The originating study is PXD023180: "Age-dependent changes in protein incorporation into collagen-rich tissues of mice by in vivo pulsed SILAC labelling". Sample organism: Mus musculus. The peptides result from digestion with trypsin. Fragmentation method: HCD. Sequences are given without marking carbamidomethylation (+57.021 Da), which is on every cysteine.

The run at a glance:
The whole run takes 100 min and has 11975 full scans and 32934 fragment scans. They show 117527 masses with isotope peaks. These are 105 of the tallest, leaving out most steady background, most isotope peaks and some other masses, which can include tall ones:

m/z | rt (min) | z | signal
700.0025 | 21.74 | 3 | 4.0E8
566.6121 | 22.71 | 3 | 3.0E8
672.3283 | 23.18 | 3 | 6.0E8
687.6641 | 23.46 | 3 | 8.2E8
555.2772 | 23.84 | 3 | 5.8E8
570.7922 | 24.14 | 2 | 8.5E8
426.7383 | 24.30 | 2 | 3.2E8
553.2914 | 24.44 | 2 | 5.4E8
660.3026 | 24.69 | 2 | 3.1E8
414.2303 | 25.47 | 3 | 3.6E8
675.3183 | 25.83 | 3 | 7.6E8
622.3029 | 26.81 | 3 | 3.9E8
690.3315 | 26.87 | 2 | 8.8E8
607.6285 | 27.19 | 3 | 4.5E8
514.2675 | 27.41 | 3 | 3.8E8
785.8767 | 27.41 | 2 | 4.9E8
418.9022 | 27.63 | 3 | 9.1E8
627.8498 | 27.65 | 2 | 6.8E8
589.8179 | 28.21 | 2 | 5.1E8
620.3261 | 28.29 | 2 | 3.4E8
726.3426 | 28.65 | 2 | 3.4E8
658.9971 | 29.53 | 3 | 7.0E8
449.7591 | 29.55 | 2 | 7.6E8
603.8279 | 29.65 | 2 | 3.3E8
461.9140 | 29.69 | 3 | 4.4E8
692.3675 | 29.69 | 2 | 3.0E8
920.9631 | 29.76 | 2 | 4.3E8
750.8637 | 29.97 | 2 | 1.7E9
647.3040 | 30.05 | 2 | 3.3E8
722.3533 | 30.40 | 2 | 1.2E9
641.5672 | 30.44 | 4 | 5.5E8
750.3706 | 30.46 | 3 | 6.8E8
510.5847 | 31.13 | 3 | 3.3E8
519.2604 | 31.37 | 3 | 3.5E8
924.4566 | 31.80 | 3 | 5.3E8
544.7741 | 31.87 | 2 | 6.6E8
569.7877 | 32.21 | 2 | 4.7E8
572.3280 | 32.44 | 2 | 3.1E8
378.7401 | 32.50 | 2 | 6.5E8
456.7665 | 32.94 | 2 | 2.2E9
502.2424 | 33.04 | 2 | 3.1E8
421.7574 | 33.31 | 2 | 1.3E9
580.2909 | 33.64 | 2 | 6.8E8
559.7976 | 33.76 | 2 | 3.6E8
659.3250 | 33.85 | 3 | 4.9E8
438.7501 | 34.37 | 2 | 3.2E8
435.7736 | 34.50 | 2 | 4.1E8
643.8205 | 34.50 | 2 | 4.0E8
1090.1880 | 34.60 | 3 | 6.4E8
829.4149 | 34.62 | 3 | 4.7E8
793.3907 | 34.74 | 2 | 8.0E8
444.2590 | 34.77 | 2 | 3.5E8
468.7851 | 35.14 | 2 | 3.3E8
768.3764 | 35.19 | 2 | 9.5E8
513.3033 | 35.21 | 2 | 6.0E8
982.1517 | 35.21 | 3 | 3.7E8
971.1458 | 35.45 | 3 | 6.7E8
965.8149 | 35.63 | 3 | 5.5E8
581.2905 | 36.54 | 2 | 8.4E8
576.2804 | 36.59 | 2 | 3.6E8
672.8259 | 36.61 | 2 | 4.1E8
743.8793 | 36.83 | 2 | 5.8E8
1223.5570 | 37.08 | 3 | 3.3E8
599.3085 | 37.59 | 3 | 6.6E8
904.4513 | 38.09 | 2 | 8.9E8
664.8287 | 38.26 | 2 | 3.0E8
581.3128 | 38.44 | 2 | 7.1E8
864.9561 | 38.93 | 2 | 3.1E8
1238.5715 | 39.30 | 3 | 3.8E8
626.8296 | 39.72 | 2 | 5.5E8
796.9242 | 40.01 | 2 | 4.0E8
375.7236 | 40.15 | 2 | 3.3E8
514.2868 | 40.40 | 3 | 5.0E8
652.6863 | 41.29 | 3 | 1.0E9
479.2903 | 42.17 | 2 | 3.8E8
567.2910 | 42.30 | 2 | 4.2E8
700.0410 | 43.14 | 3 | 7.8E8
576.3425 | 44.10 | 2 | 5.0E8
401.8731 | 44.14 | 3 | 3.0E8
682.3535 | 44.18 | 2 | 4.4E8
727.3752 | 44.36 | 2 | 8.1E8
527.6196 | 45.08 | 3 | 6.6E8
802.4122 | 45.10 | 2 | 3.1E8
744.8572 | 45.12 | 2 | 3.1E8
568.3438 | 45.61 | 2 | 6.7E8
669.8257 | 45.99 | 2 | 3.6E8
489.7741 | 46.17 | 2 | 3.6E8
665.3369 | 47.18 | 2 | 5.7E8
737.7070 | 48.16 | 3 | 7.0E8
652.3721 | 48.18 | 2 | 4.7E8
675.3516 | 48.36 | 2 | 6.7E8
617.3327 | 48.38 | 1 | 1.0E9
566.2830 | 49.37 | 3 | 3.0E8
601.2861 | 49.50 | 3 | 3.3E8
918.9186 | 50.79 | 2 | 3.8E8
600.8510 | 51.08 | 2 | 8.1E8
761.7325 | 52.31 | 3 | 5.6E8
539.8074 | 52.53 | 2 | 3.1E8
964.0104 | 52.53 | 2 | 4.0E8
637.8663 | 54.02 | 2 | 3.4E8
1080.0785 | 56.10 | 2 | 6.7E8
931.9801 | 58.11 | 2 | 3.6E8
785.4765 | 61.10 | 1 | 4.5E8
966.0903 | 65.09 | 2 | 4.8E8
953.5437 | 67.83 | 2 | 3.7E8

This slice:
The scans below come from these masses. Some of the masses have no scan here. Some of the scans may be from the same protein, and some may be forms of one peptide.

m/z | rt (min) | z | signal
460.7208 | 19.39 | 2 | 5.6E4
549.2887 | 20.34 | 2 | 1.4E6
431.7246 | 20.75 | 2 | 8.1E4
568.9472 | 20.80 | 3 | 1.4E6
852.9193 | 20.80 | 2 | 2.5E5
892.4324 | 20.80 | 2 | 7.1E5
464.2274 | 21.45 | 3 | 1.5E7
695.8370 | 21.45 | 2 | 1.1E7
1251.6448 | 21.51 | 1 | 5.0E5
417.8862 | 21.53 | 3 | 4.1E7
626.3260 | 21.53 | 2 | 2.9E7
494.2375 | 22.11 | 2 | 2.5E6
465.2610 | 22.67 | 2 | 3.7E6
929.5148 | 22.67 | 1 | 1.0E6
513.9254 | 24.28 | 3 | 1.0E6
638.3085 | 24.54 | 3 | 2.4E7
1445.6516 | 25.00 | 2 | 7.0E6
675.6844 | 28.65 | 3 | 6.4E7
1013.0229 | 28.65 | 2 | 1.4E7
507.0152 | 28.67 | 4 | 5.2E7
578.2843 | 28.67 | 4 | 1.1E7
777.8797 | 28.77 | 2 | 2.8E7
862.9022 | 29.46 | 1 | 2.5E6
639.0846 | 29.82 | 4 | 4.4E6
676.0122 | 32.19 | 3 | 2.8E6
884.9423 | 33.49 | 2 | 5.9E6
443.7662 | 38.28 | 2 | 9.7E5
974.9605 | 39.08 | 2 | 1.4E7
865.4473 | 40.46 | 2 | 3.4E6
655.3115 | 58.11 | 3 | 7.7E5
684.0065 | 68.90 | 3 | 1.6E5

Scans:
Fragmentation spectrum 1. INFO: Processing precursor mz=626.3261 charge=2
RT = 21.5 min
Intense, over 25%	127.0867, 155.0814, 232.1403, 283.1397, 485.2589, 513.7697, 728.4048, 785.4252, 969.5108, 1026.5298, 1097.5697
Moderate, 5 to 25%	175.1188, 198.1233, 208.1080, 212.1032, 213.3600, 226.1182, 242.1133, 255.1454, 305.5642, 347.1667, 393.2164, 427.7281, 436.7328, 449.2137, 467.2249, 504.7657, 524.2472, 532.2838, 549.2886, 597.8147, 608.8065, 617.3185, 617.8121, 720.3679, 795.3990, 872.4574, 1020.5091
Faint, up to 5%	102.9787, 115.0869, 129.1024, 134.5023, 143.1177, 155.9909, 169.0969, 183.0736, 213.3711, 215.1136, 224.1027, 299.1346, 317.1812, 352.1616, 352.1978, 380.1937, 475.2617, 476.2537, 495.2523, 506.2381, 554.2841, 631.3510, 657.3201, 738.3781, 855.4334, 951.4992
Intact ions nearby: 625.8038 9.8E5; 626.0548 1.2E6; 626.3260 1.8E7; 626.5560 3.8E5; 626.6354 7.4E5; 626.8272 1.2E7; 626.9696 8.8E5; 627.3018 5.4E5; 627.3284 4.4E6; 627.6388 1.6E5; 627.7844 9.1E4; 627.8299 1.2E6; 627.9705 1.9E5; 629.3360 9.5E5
Peak assignments:
175.1188 → y1+ +R
232.1403 → y2+ +G
347.1667 → y3+ +D
475.2617 → y4+ +K
532.2838 → y5+ +G
631.3510 → y6+ +V
728.4048 → y7+ +P
785.4252 → y8+ +G
393.2164 → y8++
872.4574 → y9+ +S
436.7328 → y9++
969.5108 → y10+ +P
485.2589 → y10++
1026.5298 → y11+ +G
513.7697 → y11++
1097.5697 → y12+ +A
549.2886 → y12++
597.8147 → y13++ +P
155.0814 → b2+ +GP
226.1182 → b3+ +A
283.1397 → b4+ +G
380.1937 → b5+ +P
467.2249 → b6+ +S
524.2472 → b7+ +G
720.3679 → b9+ +PV
1020.5091 → b12+ +GKD
215.1136 → y2-NH3+
855.4334 → y9-NH3+
427.7281 → y9-H2O++
951.4992 → y10-H2O+
476.2537 → y10-H2O++
504.7657 → y11-H2O++
208.1080 → b3-H2O+
449.2137 → b6-H2O+
506.2381 → b7-H2O+
127.0867 → a2+
198.1233 → a3+
255.1454 → a4+
352.1978 → a5+
617.3185 → precursor-H2O++
617.8121 → precursor-NH3++
169.0969 → int PA
224.1027 → int GPS-H2O
242.1133 → int GPS
299.1346 → int GPSG
495.2523 → int PSGPVG
Sequence: GPAGPSGPVGKDGR - confident
Source protein: Collagen alpha-2(I) chain (Col1a2, Q01149)

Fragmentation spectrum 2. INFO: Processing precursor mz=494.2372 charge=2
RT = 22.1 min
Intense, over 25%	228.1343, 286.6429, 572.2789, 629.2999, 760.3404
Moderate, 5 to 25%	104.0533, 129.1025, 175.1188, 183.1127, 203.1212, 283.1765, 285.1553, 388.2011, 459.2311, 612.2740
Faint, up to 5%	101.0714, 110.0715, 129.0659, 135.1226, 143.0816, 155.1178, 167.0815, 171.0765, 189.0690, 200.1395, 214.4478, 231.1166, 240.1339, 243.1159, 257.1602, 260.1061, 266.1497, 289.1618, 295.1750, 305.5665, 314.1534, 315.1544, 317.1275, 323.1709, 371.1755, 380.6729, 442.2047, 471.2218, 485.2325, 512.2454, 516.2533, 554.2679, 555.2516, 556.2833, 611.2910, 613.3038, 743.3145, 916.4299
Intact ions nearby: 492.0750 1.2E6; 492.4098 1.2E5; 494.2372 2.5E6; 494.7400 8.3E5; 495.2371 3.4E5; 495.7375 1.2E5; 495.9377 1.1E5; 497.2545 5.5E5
Peak assignments:
175.1188 → y1+ +R
289.1618 → y2+ +N
459.2311 → y4+ +P[Oxidation]G
572.2789 → y5+ +P[Oxidation]
286.6429 → y5++
629.2999 → y6+ +G
315.1544 → y6++
760.3404 → y7+ +M
380.6729 → y7++
916.4299 → y9+ +GV
129.0659 → b2+ +AG
228.1343 → b3+ +V
442.2047 → y4-NH3+
555.2516 → y5-NH3+
612.2740 → y6-NH3+
743.3145 → y7-NH3+
101.0714 → a2+
200.1395 → a3+
485.2325 → precursor-H2O++
143.0816 → int GP[Oxidation]-CO
171.0765 → int GP[Oxidation]
189.0690 → int MG
203.1212 → int VM-CO
231.1166 → int VM
104.0533 → imm M
Sequence: AGVMGP[Oxidation]P[Oxidation]GNR - likely
Source protein: Collagen alpha-2(I) chain (Col1a2, Q01149), if the peptide is right

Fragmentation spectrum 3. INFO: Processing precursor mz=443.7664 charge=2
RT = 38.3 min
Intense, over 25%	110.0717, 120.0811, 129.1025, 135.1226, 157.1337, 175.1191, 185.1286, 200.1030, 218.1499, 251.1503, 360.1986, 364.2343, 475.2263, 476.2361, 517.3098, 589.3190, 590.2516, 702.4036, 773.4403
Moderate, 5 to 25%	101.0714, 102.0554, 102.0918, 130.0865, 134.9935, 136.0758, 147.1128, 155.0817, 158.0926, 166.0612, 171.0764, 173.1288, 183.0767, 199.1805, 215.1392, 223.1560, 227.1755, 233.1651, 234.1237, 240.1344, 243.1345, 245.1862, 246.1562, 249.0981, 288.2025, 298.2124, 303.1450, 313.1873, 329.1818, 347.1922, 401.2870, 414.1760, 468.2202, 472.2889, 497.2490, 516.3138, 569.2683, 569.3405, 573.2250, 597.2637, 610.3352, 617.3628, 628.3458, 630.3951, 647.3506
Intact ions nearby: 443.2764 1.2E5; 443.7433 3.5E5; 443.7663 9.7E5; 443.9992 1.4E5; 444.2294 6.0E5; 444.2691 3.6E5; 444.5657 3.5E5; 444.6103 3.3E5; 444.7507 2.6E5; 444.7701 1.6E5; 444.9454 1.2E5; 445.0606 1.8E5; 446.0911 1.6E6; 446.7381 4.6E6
Peak assignments:
147.1128 → y1+ +K
218.1499 → y2+ +A
347.1922 → y3+ +E
476.2361 → y4+ +E
589.3190 → y5+ +L
702.4036 → y6+ +L
773.4403 → y7+ +A
185.1286 → b2+ +IA
298.2124 → b3+ +L
129.1025 → y1-H2O+
130.0865 → y1-NH3+
329.1818 → y3-H2O+
157.1337 → a2+
102.0554 → imm E
Sequence: IALLEEAK - confident
Source protein: Radixin (Rdx, P26043) (or a close relative)

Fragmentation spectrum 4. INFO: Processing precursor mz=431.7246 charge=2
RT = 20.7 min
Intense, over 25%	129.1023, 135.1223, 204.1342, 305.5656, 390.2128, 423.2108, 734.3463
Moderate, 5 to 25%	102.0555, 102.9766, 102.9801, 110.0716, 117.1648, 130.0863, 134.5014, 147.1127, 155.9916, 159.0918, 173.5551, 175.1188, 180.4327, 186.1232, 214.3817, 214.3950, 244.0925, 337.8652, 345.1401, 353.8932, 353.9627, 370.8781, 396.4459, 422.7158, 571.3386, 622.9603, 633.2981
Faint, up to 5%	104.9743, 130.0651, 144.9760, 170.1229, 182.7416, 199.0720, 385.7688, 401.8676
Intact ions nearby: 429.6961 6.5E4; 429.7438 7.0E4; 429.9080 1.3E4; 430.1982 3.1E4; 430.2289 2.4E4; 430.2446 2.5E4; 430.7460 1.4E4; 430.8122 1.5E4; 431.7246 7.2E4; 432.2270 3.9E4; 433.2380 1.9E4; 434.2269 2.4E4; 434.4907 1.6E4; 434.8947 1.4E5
Peak assignments:
147.1127 → y1+ +K
204.1342 → y2+ +G
390.2128 → y3+ +W
633.2981 → y5+ +NE
734.3463 → y6+ +T
129.1023 → y1-H2O+
130.0863 → y1-NH3+
186.1232 → y2-H2O+
422.7158 → precursor-H2O++
423.2108 → precursor-NH3++
345.1401 → int TNE
102.0555 → imm E
159.0918 → imm W
Sequence: KTNEWGK - confident
Source protein: Collagen alpha-2(I) chain (Col1a2, Q01149)

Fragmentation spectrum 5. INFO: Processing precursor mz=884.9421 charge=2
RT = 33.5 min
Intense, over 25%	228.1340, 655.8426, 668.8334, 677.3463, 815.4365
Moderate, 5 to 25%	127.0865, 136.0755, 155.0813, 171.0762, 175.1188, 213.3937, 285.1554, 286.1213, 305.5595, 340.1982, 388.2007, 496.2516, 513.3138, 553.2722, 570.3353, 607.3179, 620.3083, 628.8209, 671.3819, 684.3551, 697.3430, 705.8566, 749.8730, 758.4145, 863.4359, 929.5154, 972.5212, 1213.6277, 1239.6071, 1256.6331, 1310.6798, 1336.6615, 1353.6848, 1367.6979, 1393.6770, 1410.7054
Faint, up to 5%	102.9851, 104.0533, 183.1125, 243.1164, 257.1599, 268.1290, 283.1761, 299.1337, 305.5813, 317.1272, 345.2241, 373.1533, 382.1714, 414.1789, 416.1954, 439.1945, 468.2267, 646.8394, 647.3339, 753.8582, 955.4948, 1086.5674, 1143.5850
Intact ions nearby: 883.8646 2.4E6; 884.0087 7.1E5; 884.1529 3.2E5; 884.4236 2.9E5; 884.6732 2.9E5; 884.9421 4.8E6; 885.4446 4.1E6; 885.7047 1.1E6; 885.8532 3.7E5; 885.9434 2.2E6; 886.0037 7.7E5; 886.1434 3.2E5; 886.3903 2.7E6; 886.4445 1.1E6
Peak assignments:
175.1188 → y1+ +R
345.2241 → y3+ +GI
513.3138 → y5+ +PA
570.3353 → y6+ +G
671.3819 → y7+ +T
758.4145 → y8+ +S
815.4365 → y9+ +G
972.5212 → y10+ +R[Deamidated]
1086.5674 → y11+ +N
1143.5850 → y12+ +G
1256.6331 → y13+ +P[Oxidation]
628.8209 → y13++
1353.6848 → y14+ +P
677.3463 → y14++
1410.7054 → y15+ +G
705.8566 → y15++
228.1340 → b3+ +AGV
416.1954 → b5+ +MG
955.4948 → y10-NH3+
1239.6071 → y13-NH3+
620.3083 → y13-NH3++
1336.6615 → y14-NH3+
668.8334 → y14-NH3++
1393.6770 → y15-NH3+
697.3430 → y15-NH3++
388.2007 → a5+
127.0865 → int GP-CO
155.0813 → int GP
171.0762 → int P[Oxidation]G
268.1290 → int GPP[Oxidation]
286.1213 → int MGP
382.1714 → int PP[Oxidation]GN
104.0533 → imm M
Sequence: AGVMGPP[Oxidation]GNR[Deamidated]GSTGPAGIR - probable
Source protein: Collagen alpha-2(I) chain (Col1a2, Q01149)

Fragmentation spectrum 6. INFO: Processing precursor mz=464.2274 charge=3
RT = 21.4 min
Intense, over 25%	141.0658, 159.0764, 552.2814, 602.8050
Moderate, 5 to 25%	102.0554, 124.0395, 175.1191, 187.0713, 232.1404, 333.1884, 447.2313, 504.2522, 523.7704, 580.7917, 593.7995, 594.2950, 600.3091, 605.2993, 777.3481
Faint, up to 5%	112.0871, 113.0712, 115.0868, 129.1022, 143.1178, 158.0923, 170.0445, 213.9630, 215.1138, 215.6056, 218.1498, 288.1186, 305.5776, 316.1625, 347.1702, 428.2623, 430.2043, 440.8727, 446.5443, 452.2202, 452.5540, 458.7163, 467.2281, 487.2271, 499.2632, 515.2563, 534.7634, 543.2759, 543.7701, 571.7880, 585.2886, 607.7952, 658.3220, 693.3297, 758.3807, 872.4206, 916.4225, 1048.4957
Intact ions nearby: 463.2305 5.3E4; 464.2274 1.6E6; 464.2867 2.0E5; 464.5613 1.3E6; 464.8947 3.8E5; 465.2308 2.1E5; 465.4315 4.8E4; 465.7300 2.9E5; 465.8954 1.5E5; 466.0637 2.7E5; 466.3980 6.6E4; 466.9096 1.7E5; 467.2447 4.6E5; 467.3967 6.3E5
Peak assignments:
175.1191 → y1+ +R
232.1404 → y2+ +G
333.1884 → y3+ +T
447.2313 → y4+ +N
504.2522 → y5+ +G
605.2993 → y6+ +T
777.3481 → y8+ +GD
467.2281 → y9++ +R
523.7704 → y10++ +L
552.2814 → y11++ +G
602.8050 → y12++ +T
187.0713 → b2+ +GE
288.1186 → b3+ +T
158.0923 → y1-NH3+
215.1138 → y2-NH3+
316.1625 → y3-NH3+
430.2043 → y4-NH3+
215.6056 → y4-NH3++
487.2271 → y5-NH3+
916.4225 → y9-NH3+
458.7163 → y9-NH3++
515.2563 → y10-NH3++
543.2759 → y11-H2O++
543.7701 → y11-NH3++
593.7995 → y12-H2O++
594.2950 → y12-NH3++
658.3220 → y13-H2O++
159.0764 → a2+
428.2623 → int TGLR
102.0554 → imm E
112.0871 → imm R-NH3
Sequence: GETGLRGDTGNTGR - confident
Source protein: Collagen alpha-2(I) chain (Col1a2, Q01149)

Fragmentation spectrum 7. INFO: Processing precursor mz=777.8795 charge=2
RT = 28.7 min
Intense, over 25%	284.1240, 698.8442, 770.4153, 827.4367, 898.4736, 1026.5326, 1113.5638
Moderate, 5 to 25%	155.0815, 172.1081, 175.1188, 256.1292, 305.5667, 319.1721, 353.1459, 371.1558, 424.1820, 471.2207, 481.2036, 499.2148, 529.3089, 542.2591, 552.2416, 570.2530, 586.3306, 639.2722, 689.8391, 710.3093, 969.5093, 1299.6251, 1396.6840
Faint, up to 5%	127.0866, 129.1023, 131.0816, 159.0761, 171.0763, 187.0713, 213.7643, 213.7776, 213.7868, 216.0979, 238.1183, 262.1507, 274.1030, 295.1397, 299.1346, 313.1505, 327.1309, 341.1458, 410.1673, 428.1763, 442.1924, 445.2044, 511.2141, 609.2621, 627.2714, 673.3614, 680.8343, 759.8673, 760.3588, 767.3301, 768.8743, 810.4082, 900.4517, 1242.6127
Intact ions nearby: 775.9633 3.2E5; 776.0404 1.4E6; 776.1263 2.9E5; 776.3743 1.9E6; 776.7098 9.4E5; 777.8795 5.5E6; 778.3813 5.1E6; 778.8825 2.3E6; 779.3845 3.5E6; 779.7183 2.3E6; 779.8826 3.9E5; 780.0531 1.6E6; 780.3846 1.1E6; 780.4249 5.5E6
Peak assignments:
175.1188 → y1+ +R
262.1507 → y2+ +S
319.1721 → y3+ +G
529.3089 → y5+ +PI
586.3306 → y6+ +G
673.3614 → y7+ +S
770.4153 → y8+ +P
827.4367 → y9+ +G
898.4736 → y10+ +A
969.5093 → y11+ +A
1026.5326 → y12+ +G
1113.5638 → y13+ +S
1242.6127 → y14+ +E
1299.6251 → y15+ +G
1396.6840 → y16+ +P
698.8442 → y16++
159.0761 → b2+ +GT
256.1292 → b3+ +P
313.1505 → b4+ +G
442.1924 → b5+ +E
810.4082 → y9-NH3+
689.8391 → y16-H2O++
238.1183 → b3-H2O+
295.1397 → b4-H2O+
424.1820 → b5-H2O+
511.2141 → b6-H2O+
639.2722 → b8-H2O+
710.3093 → b9-H2O+
767.3301 → b10-H2O+
131.0816 → a2+
768.8743 → precursor-H2O++
127.0866 → int PG-CO
155.0815 → int PG
187.0713 → int GE
216.0979 → int SGA
274.1030 → int GES
284.1240 → int PGE
299.1346 → int GPSG
371.1558 → int PGES
428.1763 → int PGESG
499.2148 → int PGESGA
Sequence: GTPGESGAAGPSGPIGSR - confident
Source protein: Collagen alpha-2(I) chain (Col1a2, Q01149)

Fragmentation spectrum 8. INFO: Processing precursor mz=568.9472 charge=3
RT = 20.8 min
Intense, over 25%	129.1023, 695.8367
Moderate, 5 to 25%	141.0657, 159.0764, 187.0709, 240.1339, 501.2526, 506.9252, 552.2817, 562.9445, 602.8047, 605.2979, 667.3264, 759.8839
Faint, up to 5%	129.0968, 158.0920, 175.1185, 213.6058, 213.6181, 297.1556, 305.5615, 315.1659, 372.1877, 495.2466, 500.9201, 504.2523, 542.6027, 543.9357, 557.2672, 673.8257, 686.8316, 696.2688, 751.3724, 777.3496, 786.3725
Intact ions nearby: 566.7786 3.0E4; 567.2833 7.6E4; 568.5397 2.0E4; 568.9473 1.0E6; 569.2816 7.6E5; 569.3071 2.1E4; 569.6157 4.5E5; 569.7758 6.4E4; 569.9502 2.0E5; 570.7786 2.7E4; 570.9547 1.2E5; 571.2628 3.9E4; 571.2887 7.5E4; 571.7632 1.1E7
Compared with scan 6, the neutral mass is about 314.16 Da heavier. The peaks in common include scan 6's b2+, y1+, y5+, y6+, y8+, y11++ and y12++.
Peak assignments:
175.1185 → y1+ +R
504.2523 → y5+
605.2979 → y6+ +T
777.3496 → y8+ +GD
552.2817 → y11++ +GLR
602.8047 → y12++ +T
667.3264 → y13++ +E
695.8367 → y14++ +G
759.8839 → y15++ +K
506.9252 → y15+++
187.0709 → b2+ +GE
315.1659 → b3+ +K
372.1877 → b4+ +G
686.8316 → b14++
158.0920 → y1-NH3+
751.3724 → y15-NH3++
297.1556 → b3-H2O+
159.0764 → a2+
562.9445 → precursor-H2O+++
Sequence: GEKGETGLRGDTGNTGR - confident
Source protein: Collagen alpha-2(I) chain (Col1a2, Q01149)

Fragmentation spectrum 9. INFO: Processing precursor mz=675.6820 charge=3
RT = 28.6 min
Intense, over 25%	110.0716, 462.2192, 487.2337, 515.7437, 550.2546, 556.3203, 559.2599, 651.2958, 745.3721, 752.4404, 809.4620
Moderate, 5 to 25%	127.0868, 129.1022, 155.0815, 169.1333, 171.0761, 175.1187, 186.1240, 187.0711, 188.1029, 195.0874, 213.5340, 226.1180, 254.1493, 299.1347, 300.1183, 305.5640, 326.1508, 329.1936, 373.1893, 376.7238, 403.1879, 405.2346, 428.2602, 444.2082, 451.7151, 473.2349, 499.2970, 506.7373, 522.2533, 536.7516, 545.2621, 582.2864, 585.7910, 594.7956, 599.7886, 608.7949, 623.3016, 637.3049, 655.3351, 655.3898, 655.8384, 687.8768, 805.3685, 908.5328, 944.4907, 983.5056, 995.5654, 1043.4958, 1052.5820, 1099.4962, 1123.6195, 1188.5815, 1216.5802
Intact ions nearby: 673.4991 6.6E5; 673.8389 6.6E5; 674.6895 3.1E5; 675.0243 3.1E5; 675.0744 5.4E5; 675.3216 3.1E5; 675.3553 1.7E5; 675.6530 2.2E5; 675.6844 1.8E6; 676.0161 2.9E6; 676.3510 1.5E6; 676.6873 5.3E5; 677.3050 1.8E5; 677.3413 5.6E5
Peak assignments:
175.1187 → y1+ +R
329.1936 → y3+ +GP
428.2602 → y4+ +V
499.2970 → y5+ +A
556.3203 → y6+ +G
655.3898 → y7+ +V
752.4404 → y8+ +P
376.7238 → y8++
809.4620 → y9+ +G
405.2346 → y9++
908.5328 → y10+ +V
995.5654 → y11+ +S
1052.5820 → y12+ +G
1123.6195 → y13+ +A
687.8768 → y16++ +PGP
944.4907 → y21++
195.0874 → b2+ +HG
522.2533 → b5+ +NRG
651.2958 → b6+ +E
326.1508 → b6++
805.3685 → b8+ +PG
403.1879 → b8++
451.7151 → b9++ +P
487.2337 → b10++ +A
515.7437 → b11++ +G
559.2599 → b12++ +S
1216.5802 → b13+ +V
608.7949 → b13++
637.3049 → b14++ +G
506.7373 → b11-H2O++
1099.4962 → b12-H2O+
550.2546 → b12-H2O++
599.7886 → b13-H2O++
623.3016 → a6+
1188.5815 → a13+
127.0868 → int PG-CO
155.0815 → int PG
187.0711 → int GE
226.1180 → int GPA
254.1493 → int VGP
110.0716 → imm H
Sequence: HGNRGEPGPAGSVGPVGAVGPR - confident
Source protein: Collagen alpha-2(I) chain (Col1a2, Q01149)

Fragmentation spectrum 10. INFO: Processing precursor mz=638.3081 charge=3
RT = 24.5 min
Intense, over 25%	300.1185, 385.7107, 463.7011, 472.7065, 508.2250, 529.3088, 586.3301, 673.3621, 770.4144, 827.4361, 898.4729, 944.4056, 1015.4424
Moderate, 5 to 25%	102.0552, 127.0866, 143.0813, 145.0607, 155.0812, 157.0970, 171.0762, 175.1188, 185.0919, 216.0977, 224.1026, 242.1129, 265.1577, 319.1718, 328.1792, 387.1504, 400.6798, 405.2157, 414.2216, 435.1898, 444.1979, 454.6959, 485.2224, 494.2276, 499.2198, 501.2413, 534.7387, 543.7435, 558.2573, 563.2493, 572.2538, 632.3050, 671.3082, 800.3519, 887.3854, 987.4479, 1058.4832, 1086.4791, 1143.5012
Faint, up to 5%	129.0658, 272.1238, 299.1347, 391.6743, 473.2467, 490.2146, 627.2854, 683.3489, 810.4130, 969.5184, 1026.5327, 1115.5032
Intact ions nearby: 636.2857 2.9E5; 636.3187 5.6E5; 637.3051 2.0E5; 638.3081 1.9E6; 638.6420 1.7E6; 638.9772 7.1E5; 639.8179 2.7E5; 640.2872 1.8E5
Compared with scan 7, this peptide measures about 358.16 Da heavier. Shared peaks include that scan's y5+, y6+, y7+, y8+, y9+, y10+, y11+ and y12+. Shifted by that mass: that scan's b4+ to 671.3082 (b7+ here), b5+ to 800.3519 (b8+ here).
Peak assignments:
175.1188 → y1+ +R
319.1718 → y3+ +GS
529.3088 → y5+ +PI
265.1577 → y5++
586.3301 → y6+ +G
673.3621 → y7+ +S
770.4144 → y8+ +P
385.7107 → y8++
827.4361 → y9+ +G
414.2216 → y9++
898.4729 → y10+ +A
969.5184 → y11+ +A
1026.5327 → y12+ +G
501.2413 → b5+
671.3082 → b7+ +P[Oxidation]G
800.3519 → b8+ +E
400.6798 → b8++
887.3854 → b9+ +S
444.1979 → b9++
944.4056 → b10+ +G
472.7065 → b10++
1015.4424 → b11+ +A
508.2250 → b11++
1086.4791 → b12+ +A
543.7435 → b12++
1143.5012 → b13+ +G
572.2538 → b13++
328.1792 → y7-H2O++
810.4130 → y9-NH3+
405.2157 → y9-H2O++
299.1347 → b6-NH3++
391.6743 → b8-H2O++
435.1898 → b9-H2O++
463.7011 → b10-H2O++
499.2198 → b11-H2O++
534.7387 → b12-H2O++
563.2493 → b13-H2O++
473.2467 → a5+
987.4479 → a11+
1058.4832 → a12+
1115.5032 → a13+
632.3050 → precursor-H2O+++
127.0866 → int GP-CO
129.0658 → int GA
143.0813 → int AA
145.0607 → int SG
155.0812 → int GP
157.0970 → int PS-CO
171.0762 → int P[Oxidation]G
185.0919 → int PS
216.0977 → int SGA
224.1026 → int GPS-H2O
242.1129 → int GPS
272.1238 → int GTP[Oxidation]
300.1185 → int P[Oxidation]GE
387.1504 → int P[Oxidation]GES
102.0552 → imm E
Sequence: GERGTP[Oxidation]GESGAAGPSGPIGSR - likely
Source protein: Collagen alpha-2(I) chain (Col1a2, Q01149), if the peptide is right

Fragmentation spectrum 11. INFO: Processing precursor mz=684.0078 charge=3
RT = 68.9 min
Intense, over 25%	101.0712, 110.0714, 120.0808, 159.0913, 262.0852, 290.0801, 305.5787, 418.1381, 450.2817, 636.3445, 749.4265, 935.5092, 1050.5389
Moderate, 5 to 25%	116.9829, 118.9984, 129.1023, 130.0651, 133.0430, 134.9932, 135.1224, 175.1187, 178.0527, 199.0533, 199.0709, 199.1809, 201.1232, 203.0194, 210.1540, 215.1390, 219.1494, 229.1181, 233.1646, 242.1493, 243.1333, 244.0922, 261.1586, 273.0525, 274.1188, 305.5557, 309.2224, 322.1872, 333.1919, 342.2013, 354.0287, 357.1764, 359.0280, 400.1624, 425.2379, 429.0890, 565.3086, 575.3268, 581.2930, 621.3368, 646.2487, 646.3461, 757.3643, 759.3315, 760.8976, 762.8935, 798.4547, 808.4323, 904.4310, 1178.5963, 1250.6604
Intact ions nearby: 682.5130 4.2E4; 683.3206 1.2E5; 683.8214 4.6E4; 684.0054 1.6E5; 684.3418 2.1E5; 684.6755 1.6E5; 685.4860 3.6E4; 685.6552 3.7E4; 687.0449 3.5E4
Peak assignments:
450.2817 → y3+ +FRK
565.3086 → y4+ +D
636.3445 → y5+ +A
749.4265 → y6+ +L
935.5092 → y7+ +W
1050.5389 → y8+ +D
1178.5963 → y9+ +Q
646.3461 → y10++ +L
290.0801 → b2+ +CE
418.1381 → b3+ +Q
646.2487 → b5+ +LD
759.3315 → b6+ +L
129.1023 → y1-H2O+
581.2930 → y9-NH3++
808.4323 → y13-NH3++
133.0430 → a1+
262.0852 → a2+
201.1232 → int LD-CO
229.1181 → int LD
242.1493 → int QL
244.0922 → int QD
342.2013 → int LDL
357.1764 → int QLD
101.0712 → imm Q
120.0808 → imm F
159.0913 → imm W
Sequence: CEQLDLLQDWLADFRK - confident
Source protein: Sphingomyelin phosphodiesterase 3 (Smpd3, Q9JJY3)

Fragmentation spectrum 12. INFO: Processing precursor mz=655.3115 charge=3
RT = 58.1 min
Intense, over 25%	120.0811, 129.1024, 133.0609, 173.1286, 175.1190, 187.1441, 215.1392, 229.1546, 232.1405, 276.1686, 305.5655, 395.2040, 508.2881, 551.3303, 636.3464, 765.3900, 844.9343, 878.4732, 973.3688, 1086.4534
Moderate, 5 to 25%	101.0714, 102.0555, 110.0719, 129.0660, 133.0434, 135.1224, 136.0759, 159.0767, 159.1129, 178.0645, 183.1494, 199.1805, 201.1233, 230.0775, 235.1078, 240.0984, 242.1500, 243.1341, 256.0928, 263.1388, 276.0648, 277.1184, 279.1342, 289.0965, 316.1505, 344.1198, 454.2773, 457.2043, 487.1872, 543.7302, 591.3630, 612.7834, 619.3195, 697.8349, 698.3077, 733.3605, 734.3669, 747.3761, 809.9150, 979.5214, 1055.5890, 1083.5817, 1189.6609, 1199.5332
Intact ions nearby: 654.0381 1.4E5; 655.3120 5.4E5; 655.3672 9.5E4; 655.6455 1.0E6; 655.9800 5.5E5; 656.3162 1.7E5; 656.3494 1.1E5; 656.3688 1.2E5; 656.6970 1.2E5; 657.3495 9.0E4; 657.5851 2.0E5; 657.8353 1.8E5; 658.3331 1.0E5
Peak assignments:
175.1190 → y1+ +R
232.1405 → y2+ +G
395.2040 → y3+ +Y
508.2881 → y4+ +L
636.3464 → y5+ +Q
765.3900 → y6+ +E
878.4732 → y7+ +L
844.9343 → y14++
276.0648 → b2+ +DC
973.3688 → b8+
487.1872 → b8++
1086.4534 → b9+ +L
543.7302 → b9++
1199.5332 → b10+ +L
619.3195 → y5-NH3+
747.3761 → y6-H2O+
101.0714 → imm Q
102.0555 → imm E
133.0434 → imm C(cam)
136.0759 → imm Y
Sequence: DCADRPEELLEQLYGR - confident
Source protein: Interleukin 17D (Il17d, A0A0B4J1G4)

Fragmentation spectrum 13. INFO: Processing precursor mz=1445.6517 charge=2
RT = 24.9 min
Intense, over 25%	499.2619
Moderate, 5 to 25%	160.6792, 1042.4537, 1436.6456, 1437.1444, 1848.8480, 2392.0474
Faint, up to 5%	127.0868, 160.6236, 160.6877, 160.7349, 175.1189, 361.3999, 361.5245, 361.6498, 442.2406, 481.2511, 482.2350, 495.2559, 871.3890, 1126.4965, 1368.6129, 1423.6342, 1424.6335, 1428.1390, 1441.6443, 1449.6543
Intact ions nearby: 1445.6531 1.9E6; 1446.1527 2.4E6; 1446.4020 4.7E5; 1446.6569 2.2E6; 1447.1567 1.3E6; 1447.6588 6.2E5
Peak assignments:
175.1189 → y1+ +R
442.2406 → y4+ +PP[Oxidation]G
499.2619 → y5+ +G
871.3890 → y9+
1042.4537 → y11+ +GN
1441.6443 → y15+
1126.4965 → y24++
1368.6129 → y30++
495.2559 → b6+
1449.6543 → b17+
1848.8480 → b21+
2392.0474 → b27+
482.2350 → y5-NH3+
1423.6342 → y15-H2O+
127.0868 → a2+
1436.6456 → precursor-H2O++
1437.1444 → precursor-NH3++
1424.6335 → y15-H2O+ M+1
Sequence: GPP[Oxidation]GAVGSP[Oxidation]GVNGAP[Oxidation]GEAGRDGNP[Oxidation]GSDGPP[Oxidation]GR - unlikely
Source protein: Collagen alpha-2(I) chain (Col1a2, Q01149), if the peptide is right

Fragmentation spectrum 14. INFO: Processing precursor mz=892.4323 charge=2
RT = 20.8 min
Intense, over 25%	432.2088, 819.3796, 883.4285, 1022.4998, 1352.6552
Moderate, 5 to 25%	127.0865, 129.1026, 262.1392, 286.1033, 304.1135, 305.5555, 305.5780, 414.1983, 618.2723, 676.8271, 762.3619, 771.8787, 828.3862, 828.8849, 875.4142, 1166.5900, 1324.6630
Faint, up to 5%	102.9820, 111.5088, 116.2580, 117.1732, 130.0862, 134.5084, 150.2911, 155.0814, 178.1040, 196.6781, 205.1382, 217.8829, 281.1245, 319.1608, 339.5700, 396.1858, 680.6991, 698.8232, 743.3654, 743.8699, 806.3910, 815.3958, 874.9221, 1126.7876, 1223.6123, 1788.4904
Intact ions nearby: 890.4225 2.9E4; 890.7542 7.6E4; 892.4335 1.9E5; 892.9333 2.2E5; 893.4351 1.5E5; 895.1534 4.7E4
Peak assignments: no assignments
Sequence: unknown

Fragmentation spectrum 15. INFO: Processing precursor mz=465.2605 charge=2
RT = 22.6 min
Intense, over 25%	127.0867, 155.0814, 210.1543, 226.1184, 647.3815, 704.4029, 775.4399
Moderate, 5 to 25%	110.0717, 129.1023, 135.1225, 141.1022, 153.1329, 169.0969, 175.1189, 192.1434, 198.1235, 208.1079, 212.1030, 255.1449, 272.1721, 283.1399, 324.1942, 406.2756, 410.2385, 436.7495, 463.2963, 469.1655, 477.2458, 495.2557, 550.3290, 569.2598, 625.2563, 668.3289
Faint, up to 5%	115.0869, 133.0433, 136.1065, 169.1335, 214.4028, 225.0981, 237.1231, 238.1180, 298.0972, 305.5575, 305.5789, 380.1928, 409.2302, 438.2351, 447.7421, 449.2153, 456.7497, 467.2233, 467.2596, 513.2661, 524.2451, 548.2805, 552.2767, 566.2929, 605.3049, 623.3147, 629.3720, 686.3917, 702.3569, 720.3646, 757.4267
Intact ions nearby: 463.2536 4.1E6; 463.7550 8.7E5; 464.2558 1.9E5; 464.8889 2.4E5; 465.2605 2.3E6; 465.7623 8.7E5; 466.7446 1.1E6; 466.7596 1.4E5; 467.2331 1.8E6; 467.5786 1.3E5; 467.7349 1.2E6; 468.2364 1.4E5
Compared with scan 1, this peptide measures about 322.13 Da lighter. The peaks in common include that scan's b2+, b3+, b4+, b5+, b6+, b7+ and b9+. Shifted by that mass: scan 1's y4+ to 153.1329 (y1+ here), y5+ to 210.1543 (y2+ here), y7+ to 406.2756 (y4+ here), y8+ to 463.2963 (y5+ here), y9+ to 550.3290 (y6+ here).
Peak assignments:
153.1329 → y1+ +K[Label:13C(6)]
210.1543 → y2+ +G
406.2756 → y4+ +PV
463.2963 → y5+ +G
550.3290 → y6+ +S
647.3815 → y7+ +P
324.1942 → y7++
704.4029 → y8+ +G
775.4399 → y9+ +A
436.7495 → y10++ +P
155.0814 → b2+ +GP
226.1184 → b3+ +A
283.1399 → b4+ +G
380.1928 → b5+ +P
467.2233 → b6+ +S
524.2451 → b7+ +G
720.3646 → b9+ +PV
135.1225 → y1-H2O+
136.1065 → y1-NH3+
192.1434 → y2-H2O+
629.3720 → y7-H2O+
686.3917 → y8-H2O+
757.4267 → y9-H2O+
208.1079 → b3-H2O+
449.2153 → b6-H2O+
702.3569 → b9-H2O+
127.0867 → a2+
198.1235 → a3+
255.1449 → a4+
456.7497 → precursor-NH3++
141.1022 → int PA-CO
169.0969 → int PA
438.2351 → int PSGPV
495.2557 → int PSGPVG
Sequence: GPAGPSGPVGK[Label:13C(6)] - confident
Source protein: Collagen alpha-2(I) chain (Col1a2, Q01149)

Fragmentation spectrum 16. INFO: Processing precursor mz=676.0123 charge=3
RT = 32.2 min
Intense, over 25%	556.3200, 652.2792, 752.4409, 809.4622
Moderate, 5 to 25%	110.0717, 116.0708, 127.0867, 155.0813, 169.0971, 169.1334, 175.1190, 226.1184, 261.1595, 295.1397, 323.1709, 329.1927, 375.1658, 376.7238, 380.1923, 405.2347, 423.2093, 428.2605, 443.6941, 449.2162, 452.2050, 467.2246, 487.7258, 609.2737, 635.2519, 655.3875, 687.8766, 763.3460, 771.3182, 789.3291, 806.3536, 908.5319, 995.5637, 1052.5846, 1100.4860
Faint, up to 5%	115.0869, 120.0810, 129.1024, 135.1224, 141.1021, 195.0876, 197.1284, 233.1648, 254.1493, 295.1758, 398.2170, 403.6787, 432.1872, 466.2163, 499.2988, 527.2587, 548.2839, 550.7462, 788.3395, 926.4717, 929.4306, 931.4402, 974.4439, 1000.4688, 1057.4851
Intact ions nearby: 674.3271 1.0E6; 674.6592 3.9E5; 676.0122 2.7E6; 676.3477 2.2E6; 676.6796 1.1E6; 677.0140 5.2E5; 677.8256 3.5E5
Against scan 9, the neutral mass is about 0.99 Da heavier. Recurring here: that scan's y8+, y8++, y9+, y9++, y10+, y11+, y12+ and y16++. Moved by the same mass, divided by the ion's charge: scan 9's b6+ to 652.2792, b8+ to 806.3536, b8++ to 403.6787, b9++ to 452.2050, b10++ to 487.7258.
Peak assignments:
175.1190 → y1+ +R
329.1927 → y3+ +GP
428.2605 → y4+ +V
499.2988 → y5+ +A
556.3200 → y6+ +G
655.3875 → y7+ +V
752.4409 → y8+ +P
376.7238 → y8++
809.4622 → y9+ +G
405.2347 → y9++
908.5319 → y10+ +V
995.5637 → y11+ +S
1052.5846 → y12+ +G
687.8766 → y16++
195.0876 → b2+ +HG
466.2163 → b4+ +NR[Deamidated]
652.2792 → b6+ +GE
375.1658 → b7++ +P
806.3536 → b8+ +G
403.6787 → b8++
452.2050 → b9++ +P
974.4439 → b10+ +A
487.7258 → b10++
635.2519 → b6-NH3+
788.3395 → b8-H2O+
789.3291 → b8-NH3+
443.6941 → b9-NH3++
1100.4860 → b12-H2O+
550.7462 → b12-H2O++
127.0867 → int PG-CO
141.1021 → int PA-CO
155.0813 → int PG
169.0971 → int PA
169.1334 → int PV-CO
197.1284 → int PV
226.1184 → int GPA
254.1493 → int VGP
323.1709 → int PGPA
380.1923 → int PGPAG
467.2246 → int PGPAGS
110.0717 → imm H
Sequence: HGNR[Deamidated]GEPGPAGSVGPVGAVGPR - probable
Source protein: Collagen alpha-2(I) chain (Col1a2, Q01149)

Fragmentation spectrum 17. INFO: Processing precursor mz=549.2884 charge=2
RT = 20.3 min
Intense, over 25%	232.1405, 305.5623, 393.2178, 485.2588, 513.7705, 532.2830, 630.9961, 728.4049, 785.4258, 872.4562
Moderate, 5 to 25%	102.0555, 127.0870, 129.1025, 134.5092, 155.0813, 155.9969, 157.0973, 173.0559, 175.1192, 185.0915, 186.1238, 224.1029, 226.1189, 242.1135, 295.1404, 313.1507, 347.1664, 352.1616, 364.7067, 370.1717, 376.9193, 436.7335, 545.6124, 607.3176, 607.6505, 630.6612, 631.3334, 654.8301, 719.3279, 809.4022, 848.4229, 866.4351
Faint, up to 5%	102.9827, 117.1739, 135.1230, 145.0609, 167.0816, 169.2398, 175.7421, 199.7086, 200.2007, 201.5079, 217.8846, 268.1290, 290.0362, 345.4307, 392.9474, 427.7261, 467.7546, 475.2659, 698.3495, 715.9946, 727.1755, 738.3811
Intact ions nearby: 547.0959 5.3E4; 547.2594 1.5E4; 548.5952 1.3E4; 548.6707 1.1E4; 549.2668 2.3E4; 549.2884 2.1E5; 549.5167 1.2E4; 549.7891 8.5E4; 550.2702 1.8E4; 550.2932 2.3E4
Compared with scan 1, the neutral mass is about 154.08 Da lighter. Recurring here: that scan's y5+, y7+, y8+, y8++, y9+, y9++, y10++ and y11++. Shifted by that mass: that scan's b5+ to 226.1189 (b3+ here), b6+ to 313.1507 (b4+ here), b7+ to 370.1717 (b5+ here), b12+ to 866.4351 (b10+ here).
Peak assignments:
175.1192 → y1+ +R
232.1405 → y2+ +G
347.1664 → y3+ +D
475.2659 → y4+ +K
532.2830 → y5+ +G
728.4049 → y7+ +PV
364.7067 → y7++
785.4258 → y8+ +G
393.2178 → y8++
872.4562 → y9+ +S
436.7335 → y9++
485.2588 → y10++ +P
513.7705 → y11++ +G
226.1189 → b3+ +AGP
313.1507 → b4+ +S
370.1717 → b5+ +G
866.4351 → b10+
427.7261 → y9-H2O++
295.1404 → b4-H2O+
352.1616 → b5-H2O+
848.4229 → b10-H2O+
127.0870 → int GP-CO
129.1025 → int VG-CO
145.0609 → int SG
155.0813 → int GP
157.0973 → int VG
167.0816 → int PS-H2O
173.0559 → int DG
185.0915 → int PS
186.1238 → int GK
224.1029 → int GPS-H2O
242.1135 → int GPS
Sequence: AGPSGPVGKDGR - confident
Source protein: Collagen alpha-2(I) chain (Col1a2, Q01149)

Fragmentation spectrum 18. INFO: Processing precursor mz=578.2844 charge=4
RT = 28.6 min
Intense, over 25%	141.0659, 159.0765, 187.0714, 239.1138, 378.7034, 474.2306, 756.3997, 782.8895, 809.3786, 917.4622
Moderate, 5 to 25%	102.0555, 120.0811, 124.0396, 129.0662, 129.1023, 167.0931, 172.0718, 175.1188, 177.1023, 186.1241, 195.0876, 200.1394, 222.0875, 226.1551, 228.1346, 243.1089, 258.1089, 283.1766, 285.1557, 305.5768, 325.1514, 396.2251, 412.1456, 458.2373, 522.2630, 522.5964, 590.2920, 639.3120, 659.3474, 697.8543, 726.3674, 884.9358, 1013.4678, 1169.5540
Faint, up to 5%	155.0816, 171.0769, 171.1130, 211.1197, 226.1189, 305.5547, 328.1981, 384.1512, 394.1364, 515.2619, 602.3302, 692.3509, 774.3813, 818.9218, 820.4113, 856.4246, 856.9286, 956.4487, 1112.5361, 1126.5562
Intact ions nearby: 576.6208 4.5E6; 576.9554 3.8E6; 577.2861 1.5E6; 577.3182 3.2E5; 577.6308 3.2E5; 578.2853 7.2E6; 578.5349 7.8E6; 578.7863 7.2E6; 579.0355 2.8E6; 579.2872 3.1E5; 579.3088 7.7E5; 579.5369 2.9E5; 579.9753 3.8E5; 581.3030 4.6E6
Peak assignments:
175.1188 → y1+ +R
474.2306 → y4+ +P[Oxidation]GE
602.3302 → y5+ +K
659.3474 → y6+ +G
756.3997 → y7+ +P
378.7034 → y7++
1112.5361 → y11+
1169.5540 → y12+ +G
697.8543 → y14++ +PK
726.3674 → y15++ +G
782.8895 → y16++ +P[Oxidation]
522.2630 → y16+++
856.4246 → y17++ +F
884.9358 → y18++ +G
590.2920 → y18+++
187.0714 → b2+ +GE
258.1089 → b3+ +A
1013.4678 → b11+
774.3813 → y16-NH3++
412.1456 → b5-NH3+
639.3120 → b14-H2O++
159.0765 → a2+
129.0662 → int AG
155.0816 → int GP
171.0769 → int P[Oxidation]G
171.1130 → int IG
172.0718 → int GN
186.1241 → int KG
200.1394 → int NI-CO
226.1551 → int PK
228.1346 → int NI
243.1089 → int AGN
283.1766 → int GPK
285.1557 → int GNI
396.2251 → int P[Oxidation]GPK
102.0555 → imm E
120.0811 → imm F
522.5964 → y16+++ M+1
856.9286 → y17++ M+1
Sequence: GEAGNIGFP[Oxidation]GPKGPSGDPGKP[Oxidation]GER - likely
Source protein: Collagen alpha-2(I) chain (Col1a2, Q01149), if the peptide is right

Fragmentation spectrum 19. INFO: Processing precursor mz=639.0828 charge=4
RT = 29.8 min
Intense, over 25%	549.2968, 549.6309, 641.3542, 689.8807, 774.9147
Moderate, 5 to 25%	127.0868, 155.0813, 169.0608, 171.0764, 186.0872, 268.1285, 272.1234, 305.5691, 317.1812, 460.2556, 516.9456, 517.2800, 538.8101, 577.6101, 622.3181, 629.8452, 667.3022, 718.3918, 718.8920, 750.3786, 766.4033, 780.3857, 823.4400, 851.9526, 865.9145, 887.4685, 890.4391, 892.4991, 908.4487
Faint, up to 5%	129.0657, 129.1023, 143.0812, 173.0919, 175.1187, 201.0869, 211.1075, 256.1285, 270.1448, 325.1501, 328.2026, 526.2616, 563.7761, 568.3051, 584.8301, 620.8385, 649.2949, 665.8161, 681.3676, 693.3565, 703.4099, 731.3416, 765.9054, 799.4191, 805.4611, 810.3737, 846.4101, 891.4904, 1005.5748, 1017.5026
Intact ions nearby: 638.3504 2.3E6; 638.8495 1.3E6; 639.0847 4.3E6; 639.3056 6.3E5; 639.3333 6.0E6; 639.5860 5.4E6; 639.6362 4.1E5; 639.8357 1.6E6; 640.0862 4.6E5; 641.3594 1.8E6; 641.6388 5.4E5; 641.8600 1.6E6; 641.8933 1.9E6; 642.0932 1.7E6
Peak assignments:
175.1187 → y1+ +R
328.2026 → y6++
584.8301 → y12++
641.3542 → y13++ +P[Oxidation]
689.8807 → y14++ +P
460.2556 → y14+++
718.3918 → y15++ +G
774.9147 → y16++ +P[Oxidation]
516.9456 → y16+++
823.4400 → y17++ +P
549.2968 → y17+++
851.9526 → y18++ +G
568.3051 → y18+++
887.4685 → y19++ +A
256.1285 → b3+ +TGP
667.3022 → b8+
780.3857 → b9+ +I
908.4487 → b11+ +AG
681.3676 → y14-NH3++
765.9054 → y16-H2O++
766.4033 → y16-NH3++
649.2949 → b8-H2O+
890.4391 → b11-H2O+
127.0868 → int GP-CO
129.0657 → int AG
143.0812 → int AA
155.0813 → int GP
171.0764 → int P[Oxidation]G
211.1075 → int PP[Oxidation]
268.1285 → int GPP[Oxidation]
325.1501 → int GPP[Oxidation]G
517.2800 → y16+++ M+1
549.6309 → y17+++ M+1
718.8920 → y15++ M+1
Sequence: TGPP[Oxidation]GPSGIAGPP[Oxidation]GPP[Oxidation]GAAGKEGIRGPR - unlikely
Source protein: Collagen alpha-2(I) chain (Col1a2, Q01149), if the peptide is right

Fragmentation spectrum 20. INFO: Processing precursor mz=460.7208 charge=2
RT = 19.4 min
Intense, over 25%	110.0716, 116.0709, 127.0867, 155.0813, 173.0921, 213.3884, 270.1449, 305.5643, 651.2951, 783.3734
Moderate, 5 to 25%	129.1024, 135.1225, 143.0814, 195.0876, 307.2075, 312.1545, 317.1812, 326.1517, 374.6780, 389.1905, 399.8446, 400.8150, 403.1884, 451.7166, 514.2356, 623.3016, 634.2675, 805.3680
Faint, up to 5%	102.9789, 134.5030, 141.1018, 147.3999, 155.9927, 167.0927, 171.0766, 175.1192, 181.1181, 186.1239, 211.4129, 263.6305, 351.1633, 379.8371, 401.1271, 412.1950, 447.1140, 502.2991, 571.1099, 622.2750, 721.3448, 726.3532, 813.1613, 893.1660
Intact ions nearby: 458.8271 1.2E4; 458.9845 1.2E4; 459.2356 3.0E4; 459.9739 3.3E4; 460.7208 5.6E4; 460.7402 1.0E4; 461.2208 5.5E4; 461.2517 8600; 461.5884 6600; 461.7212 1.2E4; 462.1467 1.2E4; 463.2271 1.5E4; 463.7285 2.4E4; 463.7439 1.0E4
Against scan 9, the neutral mass is about 1104.60 Da lighter. The peaks in common include that scan's b2+, b6+, b6++, b8+ and b8++.
Peak assignments:
116.0709 → y1+ +P
173.0921 → y2+ +G
270.1449 → y3+ +P
726.3532 → y7+
783.3734 → y8+ +G
195.0876 → b2+ +HG
651.2951 → b6+
326.1517 → b6++
374.6780 → b7++ +P
805.3680 → b8+ +G
403.1884 → b8++
155.0813 → y2-H2O+
634.2675 → b6-NH3+
167.0927 → a2+
623.3016 → a6+
451.7166 → precursor-H2O++
110.0716 → imm H
Sequence: HGNRGEPGP - confident
Source protein: Collagen alpha-2(I) chain (Col1a2, Q01149)

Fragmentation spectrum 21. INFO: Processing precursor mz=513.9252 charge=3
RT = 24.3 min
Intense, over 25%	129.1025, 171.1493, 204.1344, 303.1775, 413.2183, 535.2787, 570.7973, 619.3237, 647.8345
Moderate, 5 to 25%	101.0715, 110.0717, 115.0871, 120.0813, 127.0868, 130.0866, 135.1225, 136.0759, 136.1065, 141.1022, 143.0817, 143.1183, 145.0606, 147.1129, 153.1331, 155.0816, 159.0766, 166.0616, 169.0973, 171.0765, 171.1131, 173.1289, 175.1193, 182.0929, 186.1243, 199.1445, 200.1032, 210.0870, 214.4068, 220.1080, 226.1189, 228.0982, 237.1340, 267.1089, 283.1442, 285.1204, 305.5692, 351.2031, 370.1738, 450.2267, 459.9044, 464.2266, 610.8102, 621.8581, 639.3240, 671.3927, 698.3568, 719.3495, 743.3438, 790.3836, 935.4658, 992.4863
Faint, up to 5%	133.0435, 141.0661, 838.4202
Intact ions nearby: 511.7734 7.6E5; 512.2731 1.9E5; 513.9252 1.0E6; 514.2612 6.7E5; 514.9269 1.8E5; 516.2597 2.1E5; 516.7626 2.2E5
Peak assignments:
175.1193 → y1+ +R
303.1775 → y3+ +AG
743.3438 → y8+
450.2267 → y9++ +R
535.2787 → y11++ +GI
570.7973 → y12++ +A
619.3237 → y13++ +P
647.8345 → y14++ +G
698.3568 → y15++ +T
145.0606 → b2+ +GS
610.8102 → y13-NH3++
639.3240 → y14-NH3++
228.0982 → b3-H2O+
285.1204 → b4-H2O+
127.0868 → int GP-CO
141.0661 → int TG-H2O
141.1022 → int PA-CO
143.1183 → int GI-CO
155.0816 → int GP
159.0766 → int TG
169.0973 → int PA
171.1131 → int GI
226.1189 → int GPA
Sequence: GSTGPAGIRGPNGDAGR - confident
Source protein: Collagen alpha-2(I) chain (Col1a2, Q01149)

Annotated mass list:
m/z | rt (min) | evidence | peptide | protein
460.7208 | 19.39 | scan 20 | HGNRGEPGP | Col1a2
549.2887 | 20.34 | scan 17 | AGPSGPVGKDGR | Col1a2
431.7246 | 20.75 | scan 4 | KTNEWGK | Col1a2
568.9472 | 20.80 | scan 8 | GEKGETGLRGDTGNTGR | Col1a2
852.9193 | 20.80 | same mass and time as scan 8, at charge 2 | GEKGETGLRGDTGNTGR | Col1a2
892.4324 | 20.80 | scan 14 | unassigned | -
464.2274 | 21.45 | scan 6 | GETGLRGDTGNTGR | Col1a2
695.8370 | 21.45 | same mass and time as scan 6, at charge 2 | GETGLRGDTGNTGR | Col1a2
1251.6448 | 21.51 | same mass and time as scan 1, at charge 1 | GPAGPSGPVGKDGR | Col1a2
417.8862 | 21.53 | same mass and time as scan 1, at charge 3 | GPAGPSGPVGKDGR | Col1a2
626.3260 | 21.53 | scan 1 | GPAGPSGPVGKDGR | Col1a2
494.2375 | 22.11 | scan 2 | AGVMGP[Oxidation]P[Oxidation]GNR (uncertain) | Col1a2, if the peptide is right
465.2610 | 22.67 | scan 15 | GPAGPSGPVGK[Label:13C(6)] | Col1a2
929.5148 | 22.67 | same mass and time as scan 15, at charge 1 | GPAGPSGPVGK[Label:13C(6)] | Col1a2
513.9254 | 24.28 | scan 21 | GSTGPAGIRGPNGDAGR | Col1a2
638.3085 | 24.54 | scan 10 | GERGTP[Oxidation]GESGAAGPSGPIGSR (uncertain) | Col1a2, if the peptide is right
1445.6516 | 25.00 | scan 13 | GPP[Oxidation]GAVGSP[Oxidation]GVNGAP[Oxidation]GEAGRDGNP[Oxidation]GSDGPP[Oxidation]GR (only a guess) | Col1a2, if the peptide is right
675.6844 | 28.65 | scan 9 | HGNRGEPGPAGSVGPVGAVGPR | Col1a2
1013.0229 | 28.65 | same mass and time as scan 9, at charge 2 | HGNRGEPGPAGSVGPVGAVGPR | Col1a2
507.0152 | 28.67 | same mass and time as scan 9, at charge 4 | HGNRGEPGPAGSVGPVGAVGPR | Col1a2
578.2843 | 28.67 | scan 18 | GEAGNIGFP[Oxidation]GPKGPSGDPGKP[Oxidation]GER (uncertain) | Col1a2, if the peptide is right
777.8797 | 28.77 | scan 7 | GTPGESGAAGPSGPIGSR | Col1a2
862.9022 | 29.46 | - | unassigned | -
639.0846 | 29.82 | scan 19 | TGPP[Oxidation]GPSGIAGPP[Oxidation]GPP[Oxidation]GAAGKEGIRGPR (only a guess) | Col1a2, if the peptide is right
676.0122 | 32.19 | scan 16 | HGNR[Deamidated]GEPGPAGSVGPVGAVGPR | Col1a2
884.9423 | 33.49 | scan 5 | AGVMGPP[Oxidation]GNR[Deamidated]GSTGPAGIR | Col1a2
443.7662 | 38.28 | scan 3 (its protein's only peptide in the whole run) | IALLEEAK | Rdx (or a close relative) (rests on one peptide)
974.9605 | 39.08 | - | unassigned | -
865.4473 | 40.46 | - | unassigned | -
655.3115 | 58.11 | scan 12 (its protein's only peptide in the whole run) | DCADRPEELLEQLYGR | Il17d (rests on one peptide)
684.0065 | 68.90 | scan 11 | CEQLDLLQDWLADFRK | Smpd3

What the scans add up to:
- Scans 1, 4, 5, 6, 7, 8, 9, 15, 16, 17, 20 and 21: 11 peptides of Collagen alpha-2(I) chain (Col1a2, Q01149). These scans cover residues 420-446, 598-615, 661-677, 981-1002, 1060-1073 and 1326-1332 of its 1372 residues. Scans 2, 10, 13, 18 and 19 may belong here too.